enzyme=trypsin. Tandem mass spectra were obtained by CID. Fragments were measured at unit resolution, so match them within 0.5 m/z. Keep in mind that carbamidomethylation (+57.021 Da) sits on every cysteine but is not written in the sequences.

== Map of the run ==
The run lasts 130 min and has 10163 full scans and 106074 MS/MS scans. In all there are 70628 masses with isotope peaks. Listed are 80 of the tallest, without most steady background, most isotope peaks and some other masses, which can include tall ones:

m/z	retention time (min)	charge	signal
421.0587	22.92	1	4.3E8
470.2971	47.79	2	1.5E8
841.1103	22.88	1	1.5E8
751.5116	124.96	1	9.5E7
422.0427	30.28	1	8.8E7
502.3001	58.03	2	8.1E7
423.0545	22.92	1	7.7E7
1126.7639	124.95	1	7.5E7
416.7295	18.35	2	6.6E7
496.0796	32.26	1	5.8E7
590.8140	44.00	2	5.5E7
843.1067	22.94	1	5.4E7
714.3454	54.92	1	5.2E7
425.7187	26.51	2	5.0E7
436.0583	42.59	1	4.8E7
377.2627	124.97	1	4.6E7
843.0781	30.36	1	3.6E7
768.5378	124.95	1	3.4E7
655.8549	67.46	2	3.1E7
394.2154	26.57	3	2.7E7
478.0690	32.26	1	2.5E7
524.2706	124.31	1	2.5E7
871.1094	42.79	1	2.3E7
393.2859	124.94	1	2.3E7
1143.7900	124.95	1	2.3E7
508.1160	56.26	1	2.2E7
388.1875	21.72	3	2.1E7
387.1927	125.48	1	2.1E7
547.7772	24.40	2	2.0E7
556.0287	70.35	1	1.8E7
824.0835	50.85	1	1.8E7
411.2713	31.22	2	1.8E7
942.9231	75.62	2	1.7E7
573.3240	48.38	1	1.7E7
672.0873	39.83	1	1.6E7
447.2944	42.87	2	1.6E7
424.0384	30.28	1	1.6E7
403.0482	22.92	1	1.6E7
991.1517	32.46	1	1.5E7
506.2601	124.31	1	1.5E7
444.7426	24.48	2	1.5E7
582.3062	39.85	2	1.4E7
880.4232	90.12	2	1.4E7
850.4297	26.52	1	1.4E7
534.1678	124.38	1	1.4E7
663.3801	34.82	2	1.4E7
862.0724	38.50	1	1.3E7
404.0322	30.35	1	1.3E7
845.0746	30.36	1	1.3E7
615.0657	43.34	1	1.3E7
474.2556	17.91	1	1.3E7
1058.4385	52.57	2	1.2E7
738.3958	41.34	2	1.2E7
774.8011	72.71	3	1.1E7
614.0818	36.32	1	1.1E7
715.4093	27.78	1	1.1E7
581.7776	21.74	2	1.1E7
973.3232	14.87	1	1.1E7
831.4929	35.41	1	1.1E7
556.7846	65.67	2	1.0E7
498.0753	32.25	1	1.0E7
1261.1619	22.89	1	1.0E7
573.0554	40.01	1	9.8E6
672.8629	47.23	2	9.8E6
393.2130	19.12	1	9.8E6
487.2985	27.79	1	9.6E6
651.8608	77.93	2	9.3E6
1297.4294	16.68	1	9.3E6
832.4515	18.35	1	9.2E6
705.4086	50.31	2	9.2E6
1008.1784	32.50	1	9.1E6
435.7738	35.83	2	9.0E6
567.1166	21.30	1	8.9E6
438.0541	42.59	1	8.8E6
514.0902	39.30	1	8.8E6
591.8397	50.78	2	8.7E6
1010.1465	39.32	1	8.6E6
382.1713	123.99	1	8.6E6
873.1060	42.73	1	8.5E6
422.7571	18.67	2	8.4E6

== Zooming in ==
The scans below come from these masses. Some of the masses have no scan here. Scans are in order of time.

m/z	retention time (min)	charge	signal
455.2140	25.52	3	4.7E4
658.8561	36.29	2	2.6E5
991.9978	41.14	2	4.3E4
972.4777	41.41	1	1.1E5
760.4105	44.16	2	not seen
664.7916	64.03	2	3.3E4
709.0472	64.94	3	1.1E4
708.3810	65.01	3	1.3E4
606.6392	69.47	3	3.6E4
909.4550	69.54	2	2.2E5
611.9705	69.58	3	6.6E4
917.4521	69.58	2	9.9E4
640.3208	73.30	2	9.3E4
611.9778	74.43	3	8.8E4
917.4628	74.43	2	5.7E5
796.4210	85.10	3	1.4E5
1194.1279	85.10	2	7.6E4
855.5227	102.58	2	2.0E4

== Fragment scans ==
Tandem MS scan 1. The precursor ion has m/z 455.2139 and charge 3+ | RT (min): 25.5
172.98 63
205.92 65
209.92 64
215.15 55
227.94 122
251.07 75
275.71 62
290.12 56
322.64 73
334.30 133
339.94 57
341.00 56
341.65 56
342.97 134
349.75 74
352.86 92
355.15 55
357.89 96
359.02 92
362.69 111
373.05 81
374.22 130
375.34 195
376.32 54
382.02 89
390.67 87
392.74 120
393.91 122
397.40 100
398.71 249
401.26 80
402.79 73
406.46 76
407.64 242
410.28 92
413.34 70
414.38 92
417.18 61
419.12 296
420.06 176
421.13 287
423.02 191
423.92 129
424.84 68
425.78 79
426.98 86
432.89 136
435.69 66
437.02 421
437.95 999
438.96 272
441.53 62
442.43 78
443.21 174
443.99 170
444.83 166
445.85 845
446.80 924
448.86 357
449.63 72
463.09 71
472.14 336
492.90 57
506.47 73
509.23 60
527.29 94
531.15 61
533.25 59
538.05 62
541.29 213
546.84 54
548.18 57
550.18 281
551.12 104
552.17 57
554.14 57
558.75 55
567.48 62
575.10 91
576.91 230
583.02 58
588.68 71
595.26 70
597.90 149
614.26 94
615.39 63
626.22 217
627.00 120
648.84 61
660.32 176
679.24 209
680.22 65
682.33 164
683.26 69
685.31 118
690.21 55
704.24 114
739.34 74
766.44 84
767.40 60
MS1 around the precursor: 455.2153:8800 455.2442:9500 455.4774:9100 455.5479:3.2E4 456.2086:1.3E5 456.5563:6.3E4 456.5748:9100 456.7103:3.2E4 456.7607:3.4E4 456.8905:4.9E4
Potential peptides:
* RAGELSAEEMDR	0.99
Ion assignments: 290.12 (y2 +DR); 421.13 (y3 +M); 550.18 (y4 +E); 679.24 (y5 +E); 419.12 (y7 2+ +SA); 527.29 (b5); 614.26 (b6 +S); 685.31 (b7 +A); 407.64 (b8 2+ +E); 472.14 (b9 2+ +E); 551.12 (y4 isotope); 680.22 (y5 isotope)

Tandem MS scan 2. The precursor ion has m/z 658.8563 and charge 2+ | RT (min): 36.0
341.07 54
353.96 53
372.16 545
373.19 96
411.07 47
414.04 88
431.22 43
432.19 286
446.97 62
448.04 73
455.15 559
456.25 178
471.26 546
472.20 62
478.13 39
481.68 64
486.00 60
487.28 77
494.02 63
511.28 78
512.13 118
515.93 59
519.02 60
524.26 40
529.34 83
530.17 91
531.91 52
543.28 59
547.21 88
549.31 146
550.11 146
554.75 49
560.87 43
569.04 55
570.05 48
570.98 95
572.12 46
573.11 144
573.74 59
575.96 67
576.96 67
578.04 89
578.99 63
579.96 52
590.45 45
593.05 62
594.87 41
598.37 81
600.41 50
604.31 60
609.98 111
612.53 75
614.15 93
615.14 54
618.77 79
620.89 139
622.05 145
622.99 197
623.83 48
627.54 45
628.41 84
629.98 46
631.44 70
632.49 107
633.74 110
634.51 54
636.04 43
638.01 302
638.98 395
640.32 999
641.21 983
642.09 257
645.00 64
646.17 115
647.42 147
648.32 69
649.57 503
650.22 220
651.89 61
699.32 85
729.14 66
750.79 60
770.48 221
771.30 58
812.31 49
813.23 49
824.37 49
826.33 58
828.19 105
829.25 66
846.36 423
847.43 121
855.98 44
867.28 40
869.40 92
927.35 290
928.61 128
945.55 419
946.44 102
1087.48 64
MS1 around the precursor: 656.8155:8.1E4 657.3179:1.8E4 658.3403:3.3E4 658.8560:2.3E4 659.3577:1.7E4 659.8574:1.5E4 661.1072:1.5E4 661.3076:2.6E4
Potential peptides:
* SATSTVAEVVPQK	0.99
Ion assignments: 372.16 (y3 +PQK); 471.26 (y4 +V); 699.32 (y6 +EV); 770.48 (y7 +A); 869.40 (y8 +V); 547.21 (b6); 846.36 (b9 +AEV); 945.55 (b10 +V); 927.35 (b10-H2O); 529.34 (y10 2+ or b6-H2O); 649.57 (parent-H2O 2+); 373.19 (y3 isotope); 472.20 (y4 isotope); 771.30 (y7 isotope); 847.43 (b9 isotope); 946.44 (b10 isotope)

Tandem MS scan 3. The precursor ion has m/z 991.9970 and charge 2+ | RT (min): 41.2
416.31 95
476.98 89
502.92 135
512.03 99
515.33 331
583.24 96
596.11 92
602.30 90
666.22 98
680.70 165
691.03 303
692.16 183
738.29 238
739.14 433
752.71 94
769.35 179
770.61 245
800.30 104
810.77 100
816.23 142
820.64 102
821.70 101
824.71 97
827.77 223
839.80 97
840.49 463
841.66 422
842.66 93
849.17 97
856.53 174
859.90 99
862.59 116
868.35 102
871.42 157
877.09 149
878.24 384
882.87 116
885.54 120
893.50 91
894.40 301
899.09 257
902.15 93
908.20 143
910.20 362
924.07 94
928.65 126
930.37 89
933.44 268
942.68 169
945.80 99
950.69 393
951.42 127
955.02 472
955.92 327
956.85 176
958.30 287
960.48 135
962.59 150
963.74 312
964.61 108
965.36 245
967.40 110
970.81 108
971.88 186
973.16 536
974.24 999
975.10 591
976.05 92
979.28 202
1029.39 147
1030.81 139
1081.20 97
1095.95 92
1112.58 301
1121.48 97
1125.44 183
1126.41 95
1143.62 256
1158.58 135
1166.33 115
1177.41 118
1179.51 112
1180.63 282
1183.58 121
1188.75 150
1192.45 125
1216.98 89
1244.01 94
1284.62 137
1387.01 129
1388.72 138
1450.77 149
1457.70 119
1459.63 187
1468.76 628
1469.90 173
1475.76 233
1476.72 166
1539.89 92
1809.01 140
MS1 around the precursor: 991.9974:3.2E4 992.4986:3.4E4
Potential peptides:
* DISQAPSTASANPAQQQLR	0.99
Ion assignments: 416.31 (y3 +QLR); 840.49 (y7); 1112.58 (y10 +SAN); 1183.58 (y11 +A); 1284.62 (y12 +T); 1468.76 (y14 +PS); 1539.89 (y15 +A); 770.61 (y15 2+); 878.24 (y17 2+ +SQ); 515.33 (b5); 800.30 (b8 +PST); 871.42 (b9 +A); 1143.62 (b12 +SAN); 1809.01 (b18); 1450.77 (y14-H2O); 1125.44 (b12-H2O); 1126.41 (b12-H2O isotope); 1469.90 (y14 isotope)

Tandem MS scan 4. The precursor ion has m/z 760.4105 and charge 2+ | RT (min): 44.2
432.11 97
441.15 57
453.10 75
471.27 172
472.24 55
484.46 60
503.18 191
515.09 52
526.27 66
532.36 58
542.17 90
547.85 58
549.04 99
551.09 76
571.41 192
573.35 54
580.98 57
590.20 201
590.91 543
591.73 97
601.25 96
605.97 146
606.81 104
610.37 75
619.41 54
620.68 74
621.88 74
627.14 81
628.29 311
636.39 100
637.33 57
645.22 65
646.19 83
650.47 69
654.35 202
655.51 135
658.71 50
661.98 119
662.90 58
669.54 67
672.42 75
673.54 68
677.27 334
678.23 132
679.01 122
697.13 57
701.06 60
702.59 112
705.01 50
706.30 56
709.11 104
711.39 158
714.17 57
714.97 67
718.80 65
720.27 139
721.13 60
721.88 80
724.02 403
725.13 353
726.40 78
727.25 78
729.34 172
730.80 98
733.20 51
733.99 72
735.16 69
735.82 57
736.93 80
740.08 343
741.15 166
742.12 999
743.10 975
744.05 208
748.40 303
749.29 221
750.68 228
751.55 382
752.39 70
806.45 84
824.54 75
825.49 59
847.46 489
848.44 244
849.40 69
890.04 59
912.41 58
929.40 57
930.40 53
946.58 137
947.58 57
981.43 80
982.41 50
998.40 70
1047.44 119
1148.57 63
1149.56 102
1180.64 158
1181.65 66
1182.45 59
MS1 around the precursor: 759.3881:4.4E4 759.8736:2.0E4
Potential peptides:
* LGTVTTVVASSADAAR via the M+1 peak	0.90
Ion assignments: 432.11 (y4); 503.18 (y5 +A); 590.20 (y6 +S); 677.27 (y7 +S); 748.40 (y8 +A); 847.46 (y9 +V); 946.58 (y10 +V); 1047.44 (y11 +T); 1148.57 (y12 +T); 472.24 (b5); 573.35 (b6 +T); 672.42 (b7 +V); 654.35 (b7-H2O); 824.54 (b9-H2O); 678.23 (y7 isotope); 848.44 (y9 isotope); 947.58 (y10 isotope)

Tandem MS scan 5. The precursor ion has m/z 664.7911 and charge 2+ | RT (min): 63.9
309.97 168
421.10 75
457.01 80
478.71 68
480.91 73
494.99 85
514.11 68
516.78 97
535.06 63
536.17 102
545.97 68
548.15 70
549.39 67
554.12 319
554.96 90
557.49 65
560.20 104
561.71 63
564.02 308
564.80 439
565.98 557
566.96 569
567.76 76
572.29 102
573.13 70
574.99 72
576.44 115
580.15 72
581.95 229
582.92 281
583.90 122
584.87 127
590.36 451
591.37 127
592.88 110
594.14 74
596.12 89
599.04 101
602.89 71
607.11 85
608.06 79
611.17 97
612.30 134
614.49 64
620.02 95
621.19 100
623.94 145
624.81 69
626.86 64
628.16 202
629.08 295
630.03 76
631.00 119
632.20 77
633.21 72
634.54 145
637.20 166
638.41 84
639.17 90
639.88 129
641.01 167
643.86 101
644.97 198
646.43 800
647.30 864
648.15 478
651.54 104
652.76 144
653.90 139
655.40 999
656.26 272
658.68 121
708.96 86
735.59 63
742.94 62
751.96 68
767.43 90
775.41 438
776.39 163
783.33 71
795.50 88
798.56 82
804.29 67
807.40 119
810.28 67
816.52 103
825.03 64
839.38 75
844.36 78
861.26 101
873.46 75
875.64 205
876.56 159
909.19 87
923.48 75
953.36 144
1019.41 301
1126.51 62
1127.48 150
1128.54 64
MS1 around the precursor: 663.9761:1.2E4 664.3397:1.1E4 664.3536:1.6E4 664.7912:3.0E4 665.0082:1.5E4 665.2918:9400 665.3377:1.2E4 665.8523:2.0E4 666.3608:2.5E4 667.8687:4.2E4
Potential peptides:
* FDINREPFCM	0.99
Ion assignments: 309.97 (y2 +CM); 457.01 (y3 +F); 554.12 (y4 +P); 839.38 (y6 +RE); 953.36 (y7 +N); 775.41 (b6); 1019.41 (b8 +PF); 590.36 (b9 2+ +C); 536.17 (y4-H2O); 628.16 (b5-H2O); 844.36 (a7); 655.40 (parent-H2O 2+); 554.96 (y4 isotope); 776.39 (b6 isotope)

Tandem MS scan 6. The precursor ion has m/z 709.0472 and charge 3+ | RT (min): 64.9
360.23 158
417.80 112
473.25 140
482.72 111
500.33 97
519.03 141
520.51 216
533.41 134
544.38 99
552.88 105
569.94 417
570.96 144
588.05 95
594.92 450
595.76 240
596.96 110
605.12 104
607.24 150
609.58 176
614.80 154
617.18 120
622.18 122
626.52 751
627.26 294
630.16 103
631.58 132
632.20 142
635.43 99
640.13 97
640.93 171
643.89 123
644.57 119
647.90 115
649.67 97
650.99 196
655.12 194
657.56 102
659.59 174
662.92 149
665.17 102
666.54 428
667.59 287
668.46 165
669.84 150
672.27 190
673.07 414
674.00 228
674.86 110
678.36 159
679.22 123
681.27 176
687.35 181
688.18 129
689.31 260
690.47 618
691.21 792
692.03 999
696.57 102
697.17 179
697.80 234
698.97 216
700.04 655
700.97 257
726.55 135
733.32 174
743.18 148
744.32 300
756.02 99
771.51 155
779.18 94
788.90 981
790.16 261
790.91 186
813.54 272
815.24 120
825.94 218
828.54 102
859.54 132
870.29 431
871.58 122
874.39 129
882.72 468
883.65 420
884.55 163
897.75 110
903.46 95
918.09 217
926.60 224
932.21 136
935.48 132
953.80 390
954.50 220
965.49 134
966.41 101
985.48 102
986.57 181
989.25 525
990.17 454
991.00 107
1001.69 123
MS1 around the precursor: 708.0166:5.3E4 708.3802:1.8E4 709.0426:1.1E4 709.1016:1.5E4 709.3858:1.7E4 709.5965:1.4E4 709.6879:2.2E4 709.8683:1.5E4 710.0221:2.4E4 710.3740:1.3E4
Potential peptides:
* DRPTCIPQAVLEAQAIAAAK via the M+2 peak	0.95
* DRPTCIPQAVLEAQ[Deamidated]AIAAAK via the M+1 peak	0.05
Ion assignments (top candidate): 360.23 (y4); 473.25 (y5 +I); 544.38 (y6 +A); 672.27 (y7 +Q); 985.48 (y10 +LEA); 926.60 (y18 2+); 630.16 (b5); 569.94 (b10 2+); 626.52 (b11 2+ +L); 825.94 (b15 2+); 882.72 (b16 2+ +I); 953.80 (b18 2+ +AA); 989.25 (b19 2+ +A); 691.21 (y14 2+ or b12 2+)

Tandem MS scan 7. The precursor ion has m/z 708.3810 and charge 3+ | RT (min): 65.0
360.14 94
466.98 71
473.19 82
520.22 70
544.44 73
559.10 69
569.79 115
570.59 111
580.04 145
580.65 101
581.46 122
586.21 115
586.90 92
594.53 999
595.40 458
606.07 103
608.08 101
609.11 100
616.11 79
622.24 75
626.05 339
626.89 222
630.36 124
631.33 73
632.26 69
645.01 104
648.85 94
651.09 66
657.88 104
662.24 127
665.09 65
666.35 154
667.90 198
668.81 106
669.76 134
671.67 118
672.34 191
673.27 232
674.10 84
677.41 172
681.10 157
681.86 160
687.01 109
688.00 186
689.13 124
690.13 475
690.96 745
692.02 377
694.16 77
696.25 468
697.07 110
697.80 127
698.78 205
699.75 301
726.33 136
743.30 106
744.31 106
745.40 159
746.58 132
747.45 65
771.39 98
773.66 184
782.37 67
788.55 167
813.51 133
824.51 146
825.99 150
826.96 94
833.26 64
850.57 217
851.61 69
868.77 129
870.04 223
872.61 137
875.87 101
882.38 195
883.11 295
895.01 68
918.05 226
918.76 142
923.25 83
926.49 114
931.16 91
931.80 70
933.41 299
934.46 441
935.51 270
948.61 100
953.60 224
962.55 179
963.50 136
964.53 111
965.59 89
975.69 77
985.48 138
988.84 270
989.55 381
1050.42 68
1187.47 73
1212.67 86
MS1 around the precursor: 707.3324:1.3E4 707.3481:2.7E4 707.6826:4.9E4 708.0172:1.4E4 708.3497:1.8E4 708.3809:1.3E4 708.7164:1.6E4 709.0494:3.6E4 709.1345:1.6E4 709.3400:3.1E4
Potential peptides:
* DRPTCIPQAVLEAQAIAAAK	0.99
Ion assignments: 360.14 (y4); 473.19 (y5 +I); 544.44 (y6 +A); 672.34 (y7 +Q); 872.61 (y9 +EA); 985.48 (y10 +L); 926.49 (y18 2+); 630.36 (b5); 520.22 (b9 2+); 626.05 (b11 2+ +VL); 825.99 (b15 2+); 882.38 (b16 2+ +I); 953.60 (b18 2+ +AA); 690.96 (y14 2+ or b12 2+); 743.30 (b6 or y8)

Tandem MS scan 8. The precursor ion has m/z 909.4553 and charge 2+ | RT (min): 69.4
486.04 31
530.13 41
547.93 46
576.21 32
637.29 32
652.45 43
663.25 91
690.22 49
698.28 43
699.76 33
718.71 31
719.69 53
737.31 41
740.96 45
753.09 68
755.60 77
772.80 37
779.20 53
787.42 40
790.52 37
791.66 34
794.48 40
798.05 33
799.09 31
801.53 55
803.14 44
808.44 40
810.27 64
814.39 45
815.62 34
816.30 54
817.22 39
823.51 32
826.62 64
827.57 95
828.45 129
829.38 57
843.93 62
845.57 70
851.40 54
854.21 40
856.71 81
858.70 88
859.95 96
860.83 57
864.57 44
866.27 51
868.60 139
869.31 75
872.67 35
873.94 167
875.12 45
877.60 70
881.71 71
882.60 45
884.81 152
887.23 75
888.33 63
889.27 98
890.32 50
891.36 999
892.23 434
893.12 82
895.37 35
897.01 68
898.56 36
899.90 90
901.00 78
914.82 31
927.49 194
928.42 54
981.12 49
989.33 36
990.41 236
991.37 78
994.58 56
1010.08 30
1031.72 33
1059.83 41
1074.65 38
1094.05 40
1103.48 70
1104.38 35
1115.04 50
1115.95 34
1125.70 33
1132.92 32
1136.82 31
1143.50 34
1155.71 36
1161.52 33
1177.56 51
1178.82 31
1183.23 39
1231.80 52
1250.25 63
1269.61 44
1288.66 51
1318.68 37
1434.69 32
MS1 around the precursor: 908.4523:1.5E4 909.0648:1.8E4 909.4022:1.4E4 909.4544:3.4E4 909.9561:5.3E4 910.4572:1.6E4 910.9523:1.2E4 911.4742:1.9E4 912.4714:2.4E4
Potential peptides:
* LMGDLGQIVPMNYNPR	0.99
Ion assignments: 663.25 (y5); 891.36 (y7 +PM); 990.41 (y8 +V); 1103.48 (y9 +I); 1288.66 (y11 +GQ); 530.13 (b5); 828.45 (b8 +GQI); 927.49 (b9 +V); 1269.61 (b12 +PMN); 698.28 (b7-NH3); 829.38 (b8 isotope); 892.23 (y7 isotope); 928.42 (b9 isotope); 991.37 (y8 isotope); 1104.38 (y9 isotope)

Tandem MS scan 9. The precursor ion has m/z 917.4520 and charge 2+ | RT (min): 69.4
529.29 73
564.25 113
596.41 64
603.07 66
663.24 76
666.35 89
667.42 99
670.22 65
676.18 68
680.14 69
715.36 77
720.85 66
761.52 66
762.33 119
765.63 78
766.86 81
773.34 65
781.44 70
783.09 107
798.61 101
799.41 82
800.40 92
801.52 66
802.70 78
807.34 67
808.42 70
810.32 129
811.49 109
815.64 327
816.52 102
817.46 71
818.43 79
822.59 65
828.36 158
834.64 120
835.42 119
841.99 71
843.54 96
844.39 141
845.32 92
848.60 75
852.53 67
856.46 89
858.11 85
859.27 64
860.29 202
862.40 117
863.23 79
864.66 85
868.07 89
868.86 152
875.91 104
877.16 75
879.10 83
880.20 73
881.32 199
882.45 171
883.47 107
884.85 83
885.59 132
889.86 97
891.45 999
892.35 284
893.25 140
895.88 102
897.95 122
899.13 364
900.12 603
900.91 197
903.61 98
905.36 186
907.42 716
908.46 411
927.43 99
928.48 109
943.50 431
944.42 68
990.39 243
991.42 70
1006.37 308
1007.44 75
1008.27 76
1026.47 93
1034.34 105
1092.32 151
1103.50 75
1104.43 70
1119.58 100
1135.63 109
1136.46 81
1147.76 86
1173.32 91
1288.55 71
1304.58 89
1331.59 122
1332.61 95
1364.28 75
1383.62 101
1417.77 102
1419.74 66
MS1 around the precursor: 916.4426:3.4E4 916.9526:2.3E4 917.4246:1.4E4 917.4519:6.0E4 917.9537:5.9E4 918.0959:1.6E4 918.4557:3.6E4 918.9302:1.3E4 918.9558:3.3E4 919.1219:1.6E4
Against scan 8, this peptide measures about 15.99 Da heavier. Shared peaks include that scan's b8, b9 and y5. Shifted by that mass: that scan's y7 to 907.42, y8 to 1006.37, y9 to 1119.58, y11 to 1304.58.
Potential peptides:
* LMGDLGQIVPM[Oxidation]NYNPR	0.90
Ion assignments: 663.24 (y5); 810.32 (y6 +M[Oxidation]); 907.42 (y7 +P); 1006.37 (y8 +V); 1119.58 (y9 +I); 1304.58 (y11 +GQ); 1417.77 (y12 +L); 766.86 (y13 2+ +D); 715.36 (b7); 828.36 (b8 +I); 927.43 (b9 +V)

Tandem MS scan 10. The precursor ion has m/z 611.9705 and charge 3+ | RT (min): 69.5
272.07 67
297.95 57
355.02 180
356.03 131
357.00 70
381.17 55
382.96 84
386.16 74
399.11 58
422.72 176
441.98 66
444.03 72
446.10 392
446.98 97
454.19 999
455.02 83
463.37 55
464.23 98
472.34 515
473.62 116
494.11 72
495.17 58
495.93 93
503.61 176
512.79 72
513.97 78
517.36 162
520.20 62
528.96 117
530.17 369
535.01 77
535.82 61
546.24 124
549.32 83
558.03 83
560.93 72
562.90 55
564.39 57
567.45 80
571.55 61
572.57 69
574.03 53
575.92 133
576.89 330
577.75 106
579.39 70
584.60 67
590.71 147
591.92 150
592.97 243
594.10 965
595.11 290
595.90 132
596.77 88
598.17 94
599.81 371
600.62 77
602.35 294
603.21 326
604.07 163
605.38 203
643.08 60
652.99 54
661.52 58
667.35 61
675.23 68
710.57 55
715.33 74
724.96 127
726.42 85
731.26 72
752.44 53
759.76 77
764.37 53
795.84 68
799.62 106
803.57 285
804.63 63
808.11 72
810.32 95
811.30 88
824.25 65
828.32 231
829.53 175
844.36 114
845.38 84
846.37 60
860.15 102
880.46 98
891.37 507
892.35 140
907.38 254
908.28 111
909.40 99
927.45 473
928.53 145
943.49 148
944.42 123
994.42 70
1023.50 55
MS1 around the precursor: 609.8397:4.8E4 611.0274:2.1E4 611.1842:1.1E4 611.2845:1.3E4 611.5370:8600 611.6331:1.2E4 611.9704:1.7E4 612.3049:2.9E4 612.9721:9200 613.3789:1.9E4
Same neutral mass as scan 9, in a different charge state and at about the same time. The peaks in common include scan 9's b7, b8, b9, y6 and y7.
Potential peptides:
* LMGDLGQIVPM[Oxidation]NYNPR	0.90
* LM[Oxidation]GDLGQIVPMNYNPR	0.05
Ion assignments (top candidate): 272.07 (y2 +PR); 386.16 (y3 +N); 549.32 (y4 +Y); 810.32 (y6 +M[Oxidation]N); 907.38 (y7 +P); 454.19 (y7 2+); 652.99 (y11 2+); 530.17 (b5); 715.33 (b7 +GQ); 828.32 (b8 +I); 927.45 (b9 +V); 464.23 (b9 2+); 724.96 (b13 2+); 399.11 (b4-H2O); 503.61 (y8 2+ or b10-H2O 2+); 908.28 (y7 isotope); 928.53 (b9 isotope)

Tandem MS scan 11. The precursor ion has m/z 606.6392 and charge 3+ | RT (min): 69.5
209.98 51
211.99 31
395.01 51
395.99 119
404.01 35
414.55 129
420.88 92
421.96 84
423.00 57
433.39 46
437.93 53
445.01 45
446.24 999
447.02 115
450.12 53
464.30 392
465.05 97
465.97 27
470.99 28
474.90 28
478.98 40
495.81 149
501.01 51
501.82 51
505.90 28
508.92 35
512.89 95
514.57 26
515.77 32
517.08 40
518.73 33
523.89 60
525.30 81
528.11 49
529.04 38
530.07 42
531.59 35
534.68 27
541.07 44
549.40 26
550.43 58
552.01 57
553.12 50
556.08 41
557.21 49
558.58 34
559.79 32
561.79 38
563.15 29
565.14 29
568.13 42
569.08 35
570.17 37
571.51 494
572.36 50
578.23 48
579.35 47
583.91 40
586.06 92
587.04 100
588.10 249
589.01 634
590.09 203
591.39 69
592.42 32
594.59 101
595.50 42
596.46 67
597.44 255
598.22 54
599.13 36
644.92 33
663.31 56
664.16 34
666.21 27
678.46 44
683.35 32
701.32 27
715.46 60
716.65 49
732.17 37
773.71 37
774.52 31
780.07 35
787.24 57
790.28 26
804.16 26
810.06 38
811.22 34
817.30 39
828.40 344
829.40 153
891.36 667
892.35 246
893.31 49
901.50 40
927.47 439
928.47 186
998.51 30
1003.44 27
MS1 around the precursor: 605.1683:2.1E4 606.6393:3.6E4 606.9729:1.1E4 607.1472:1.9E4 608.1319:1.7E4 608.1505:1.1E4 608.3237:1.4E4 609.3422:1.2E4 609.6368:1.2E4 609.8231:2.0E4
The same neutral mass as scan 8, in a different charge state and at about the same time. Recurring here: scan 8's b8, b9, y5 and y7.
Potential peptides:
* LMGDLGQIVPMNYNPR	0.99
Ion assignments: 663.31 (y5); 891.36 (y7 +PM); 446.24 (y7 2+); 495.81 (y8 2+ +V); 587.04 (b6); 715.46 (b7 +Q); 828.40 (b8 +I); 414.55 (b8 2+); 927.47 (b9 +V); 464.30 (b9 2+); 512.89 (b10 2+ +P); 829.40 (b8 isotope); 892.35 (y7 isotope); 928.47 (b9 isotope)

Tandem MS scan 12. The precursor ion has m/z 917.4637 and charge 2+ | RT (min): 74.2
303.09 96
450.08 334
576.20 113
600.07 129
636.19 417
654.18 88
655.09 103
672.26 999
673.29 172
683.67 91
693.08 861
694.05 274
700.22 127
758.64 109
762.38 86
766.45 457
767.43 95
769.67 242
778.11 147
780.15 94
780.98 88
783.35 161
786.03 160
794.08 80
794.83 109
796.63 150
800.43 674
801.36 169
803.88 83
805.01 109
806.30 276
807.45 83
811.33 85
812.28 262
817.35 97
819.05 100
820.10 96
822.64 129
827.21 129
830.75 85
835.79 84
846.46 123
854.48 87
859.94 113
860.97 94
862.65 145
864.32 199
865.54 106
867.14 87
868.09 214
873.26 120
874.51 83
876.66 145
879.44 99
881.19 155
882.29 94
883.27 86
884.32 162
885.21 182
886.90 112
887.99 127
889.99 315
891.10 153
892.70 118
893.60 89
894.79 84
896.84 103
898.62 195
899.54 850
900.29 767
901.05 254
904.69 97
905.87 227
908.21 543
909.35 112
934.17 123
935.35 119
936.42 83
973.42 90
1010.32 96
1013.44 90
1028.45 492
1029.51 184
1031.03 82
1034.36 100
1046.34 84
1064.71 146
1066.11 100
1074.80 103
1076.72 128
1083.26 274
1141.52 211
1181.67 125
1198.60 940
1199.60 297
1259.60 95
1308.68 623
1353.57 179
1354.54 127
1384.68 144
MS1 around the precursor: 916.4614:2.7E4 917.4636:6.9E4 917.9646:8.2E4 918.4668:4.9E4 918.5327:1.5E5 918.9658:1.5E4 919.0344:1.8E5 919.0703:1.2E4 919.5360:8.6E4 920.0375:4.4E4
Potential peptides:
* [Acetyl]-MEFWGLEVKPNQSVK	0.99
Ion assignments: 672.26 (y6); 800.43 (y7 +K); 899.54 (y8 +V); 1028.45 (y9 +E); 1141.52 (y10 +L); 1198.60 (y11 +G); 1384.68 (y12 +W); 766.45 (y13 2+ +F); 303.09 (b2 +[Acetyl]-ME); 450.08 (b3 +F); 636.19 (b4 +W); 806.30 (b6 +GL); 1034.36 (b8 +EV); 1259.60 (b10 +KP); 783.35 (y7-NH3); 693.08 (b5 or y12 2+); 908.21 (parent-H2O 2+); 673.29 (y6 isotope); 801.36 (y7 isotope); 807.45 (b6 isotope); 1029.51 (y9 isotope); 1199.60 (y11 isotope)

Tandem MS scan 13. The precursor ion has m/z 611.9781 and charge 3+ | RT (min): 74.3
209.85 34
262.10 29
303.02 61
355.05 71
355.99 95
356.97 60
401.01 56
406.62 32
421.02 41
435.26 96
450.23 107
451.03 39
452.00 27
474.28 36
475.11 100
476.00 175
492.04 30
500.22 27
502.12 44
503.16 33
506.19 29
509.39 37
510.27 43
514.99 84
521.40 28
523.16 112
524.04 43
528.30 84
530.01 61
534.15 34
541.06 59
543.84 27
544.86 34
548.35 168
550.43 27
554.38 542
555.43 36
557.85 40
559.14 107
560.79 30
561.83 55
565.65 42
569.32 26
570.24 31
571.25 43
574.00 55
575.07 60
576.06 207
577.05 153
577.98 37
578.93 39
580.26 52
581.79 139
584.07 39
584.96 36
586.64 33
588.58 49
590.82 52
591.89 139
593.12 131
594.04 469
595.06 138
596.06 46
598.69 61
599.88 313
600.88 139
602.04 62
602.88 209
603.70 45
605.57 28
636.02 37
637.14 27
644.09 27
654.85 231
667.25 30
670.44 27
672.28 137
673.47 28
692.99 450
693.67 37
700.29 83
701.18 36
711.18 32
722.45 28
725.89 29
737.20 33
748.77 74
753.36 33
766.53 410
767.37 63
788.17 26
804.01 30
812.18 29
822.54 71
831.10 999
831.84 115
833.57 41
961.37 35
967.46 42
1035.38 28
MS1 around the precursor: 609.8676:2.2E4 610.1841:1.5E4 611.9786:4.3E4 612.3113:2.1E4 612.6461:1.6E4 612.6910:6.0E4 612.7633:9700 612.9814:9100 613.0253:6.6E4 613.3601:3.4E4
Same neutral mass as scan 12, in a different charge state and at about the same time. The peaks in common include scan 12's b2, y6 and y13 2+.
Potential peptides:
* [Acetyl]-MEFWGLEVKPNQSVK	0.99
Ion assignments: 672.28 (y6); 514.99 (y9 2+ +EVK); 599.88 (y11 2+ +GL); 692.99 (y12 2+ +W); 766.53 (y13 2+ +F); 831.10 (y14 2+ +E); 554.38 (y14 3+); 303.02 (b2 +[Acetyl]-ME); 581.79 (b9 2+); 450.23 (y8 2+ or b3); 673.47 (y6 isotope)

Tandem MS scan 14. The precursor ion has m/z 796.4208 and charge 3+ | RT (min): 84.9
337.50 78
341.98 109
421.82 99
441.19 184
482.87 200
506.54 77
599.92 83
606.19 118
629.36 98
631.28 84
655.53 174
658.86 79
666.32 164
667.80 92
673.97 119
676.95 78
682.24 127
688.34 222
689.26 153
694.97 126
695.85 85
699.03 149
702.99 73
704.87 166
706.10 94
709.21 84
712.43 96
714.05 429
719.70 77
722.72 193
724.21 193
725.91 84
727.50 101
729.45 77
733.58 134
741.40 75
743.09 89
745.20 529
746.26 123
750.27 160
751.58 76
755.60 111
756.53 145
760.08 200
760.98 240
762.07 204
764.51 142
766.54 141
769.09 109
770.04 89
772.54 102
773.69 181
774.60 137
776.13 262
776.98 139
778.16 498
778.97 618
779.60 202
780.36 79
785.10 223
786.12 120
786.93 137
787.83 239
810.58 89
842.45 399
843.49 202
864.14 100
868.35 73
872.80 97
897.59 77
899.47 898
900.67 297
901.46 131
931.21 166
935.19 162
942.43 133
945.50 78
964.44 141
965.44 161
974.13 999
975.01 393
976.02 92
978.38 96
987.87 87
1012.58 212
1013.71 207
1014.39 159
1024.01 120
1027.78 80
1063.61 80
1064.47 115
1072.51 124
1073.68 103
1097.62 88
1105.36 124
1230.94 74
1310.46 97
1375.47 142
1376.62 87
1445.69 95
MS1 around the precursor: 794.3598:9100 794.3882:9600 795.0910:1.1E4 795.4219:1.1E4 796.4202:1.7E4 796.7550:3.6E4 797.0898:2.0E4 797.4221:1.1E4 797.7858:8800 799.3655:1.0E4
Potential peptides:
* EIVVPQFEDGNFIGPTVLADVK	0.90
Ion assignments: 842.45 (y8); 421.82 (y8 2+); 899.47 (y9 +G); 1012.58 (y10 +I); 1445.69 (y14); 787.83 (y15 2+ +E); 974.13 (y18 2+ +PQF); 1024.01 (y19 2+ +V); 441.19 (b4); 666.32 (b6 +PQ); 942.43 (b8 +FE); 688.34 (b12 2+); 978.38 (b18 2+); 778.97 (y15-H2O 2+); 764.51 (b14-H2O 2+); 745.20 (b13 2+ or y7); 843.49 (y8 isotope); 900.67 (y9 isotope)

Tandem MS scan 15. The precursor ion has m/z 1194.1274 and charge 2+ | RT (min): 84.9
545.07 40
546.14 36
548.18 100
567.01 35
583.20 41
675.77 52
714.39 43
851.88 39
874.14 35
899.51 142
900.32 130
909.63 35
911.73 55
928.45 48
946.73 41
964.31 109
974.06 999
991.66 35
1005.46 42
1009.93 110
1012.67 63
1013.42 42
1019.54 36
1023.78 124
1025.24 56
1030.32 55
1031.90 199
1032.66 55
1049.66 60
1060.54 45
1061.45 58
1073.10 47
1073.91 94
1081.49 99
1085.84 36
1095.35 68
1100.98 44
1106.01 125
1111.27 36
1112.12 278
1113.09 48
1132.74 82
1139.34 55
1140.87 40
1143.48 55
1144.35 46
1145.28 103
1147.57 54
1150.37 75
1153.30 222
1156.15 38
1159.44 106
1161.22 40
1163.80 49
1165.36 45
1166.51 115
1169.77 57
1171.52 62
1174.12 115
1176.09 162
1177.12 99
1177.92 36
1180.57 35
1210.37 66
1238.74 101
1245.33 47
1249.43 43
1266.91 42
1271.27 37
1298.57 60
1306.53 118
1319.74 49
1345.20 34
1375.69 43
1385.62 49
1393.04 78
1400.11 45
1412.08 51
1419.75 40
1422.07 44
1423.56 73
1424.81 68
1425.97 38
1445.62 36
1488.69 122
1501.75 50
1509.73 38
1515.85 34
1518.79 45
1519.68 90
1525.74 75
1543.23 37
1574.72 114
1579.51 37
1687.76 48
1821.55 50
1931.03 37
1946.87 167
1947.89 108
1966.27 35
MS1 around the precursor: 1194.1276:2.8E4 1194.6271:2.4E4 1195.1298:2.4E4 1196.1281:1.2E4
The same neutral mass as scan 14, in a different charge state and at about the same time. Shared peaks include that scan's y9, y10, y14, y18 2+ and y19 2+.
Potential peptides:
* EIVVPQFEDGNFIGPTVLADVK	0.90
Ion assignments: 899.51 (y9); 1012.67 (y10 +I); 1159.44 (y11 +F); 1445.62 (y14 +DGN); 1574.72 (y15 +E); 1946.87 (y18 +PQF); 974.06 (y18 2+); 1023.78 (y19 2+ +V); 1073.10 (y20 2+ +V); 1375.69 (b12); 1488.69 (b13 +I); 1947.89 (y18 isotope)

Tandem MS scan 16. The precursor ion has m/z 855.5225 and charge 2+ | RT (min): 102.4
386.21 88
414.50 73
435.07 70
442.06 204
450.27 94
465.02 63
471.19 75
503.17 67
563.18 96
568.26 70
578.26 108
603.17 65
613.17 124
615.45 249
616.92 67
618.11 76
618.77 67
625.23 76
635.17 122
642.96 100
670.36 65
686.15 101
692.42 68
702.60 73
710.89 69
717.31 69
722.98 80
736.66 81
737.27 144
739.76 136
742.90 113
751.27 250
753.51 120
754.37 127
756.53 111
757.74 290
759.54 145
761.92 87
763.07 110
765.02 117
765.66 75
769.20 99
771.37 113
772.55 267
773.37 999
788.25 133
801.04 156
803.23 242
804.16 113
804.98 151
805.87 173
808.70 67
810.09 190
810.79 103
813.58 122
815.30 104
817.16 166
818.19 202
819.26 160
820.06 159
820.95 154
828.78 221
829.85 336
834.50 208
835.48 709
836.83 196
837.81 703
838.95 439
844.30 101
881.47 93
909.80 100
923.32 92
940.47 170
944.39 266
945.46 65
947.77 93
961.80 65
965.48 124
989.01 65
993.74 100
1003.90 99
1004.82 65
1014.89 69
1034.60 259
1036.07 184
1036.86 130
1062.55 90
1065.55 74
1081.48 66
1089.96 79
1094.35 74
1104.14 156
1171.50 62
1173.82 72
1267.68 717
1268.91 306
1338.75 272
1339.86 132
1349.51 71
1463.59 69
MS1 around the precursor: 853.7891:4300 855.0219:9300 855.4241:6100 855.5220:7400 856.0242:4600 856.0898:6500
Potential peptides: none found

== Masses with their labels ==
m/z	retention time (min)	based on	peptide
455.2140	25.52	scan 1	RAGELSAEEMDR
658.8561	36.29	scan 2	SATSTVAEVVPQK
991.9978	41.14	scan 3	DISQAPSTASANPAQQQLR
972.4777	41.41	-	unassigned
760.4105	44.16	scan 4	LGTVTTVVASSADAAR via the M+1 peak
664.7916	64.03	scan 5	FDINREPFCM
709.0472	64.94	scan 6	DRPTCIPQAVLEAQAIAAAK via the M+2 peak
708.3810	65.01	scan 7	DRPTCIPQAVLEAQAIAAAK
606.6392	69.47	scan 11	LMGDLGQIVPMNYNPR
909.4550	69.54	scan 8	LMGDLGQIVPMNYNPR
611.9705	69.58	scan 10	LMGDLGQIVPM[Oxidation]NYNPR (site uncertain)
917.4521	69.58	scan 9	LMGDLGQIVPM[Oxidation]NYNPR
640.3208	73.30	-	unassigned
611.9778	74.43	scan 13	[Acetyl]-MEFWGLEVKPNQSVK
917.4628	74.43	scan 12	[Acetyl]-MEFWGLEVKPNQSVK
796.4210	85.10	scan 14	EIVVPQFEDGNFIGPTVLADVK
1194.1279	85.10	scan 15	EIVVPQFEDGNFIGPTVLADVK
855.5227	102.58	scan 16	unassigned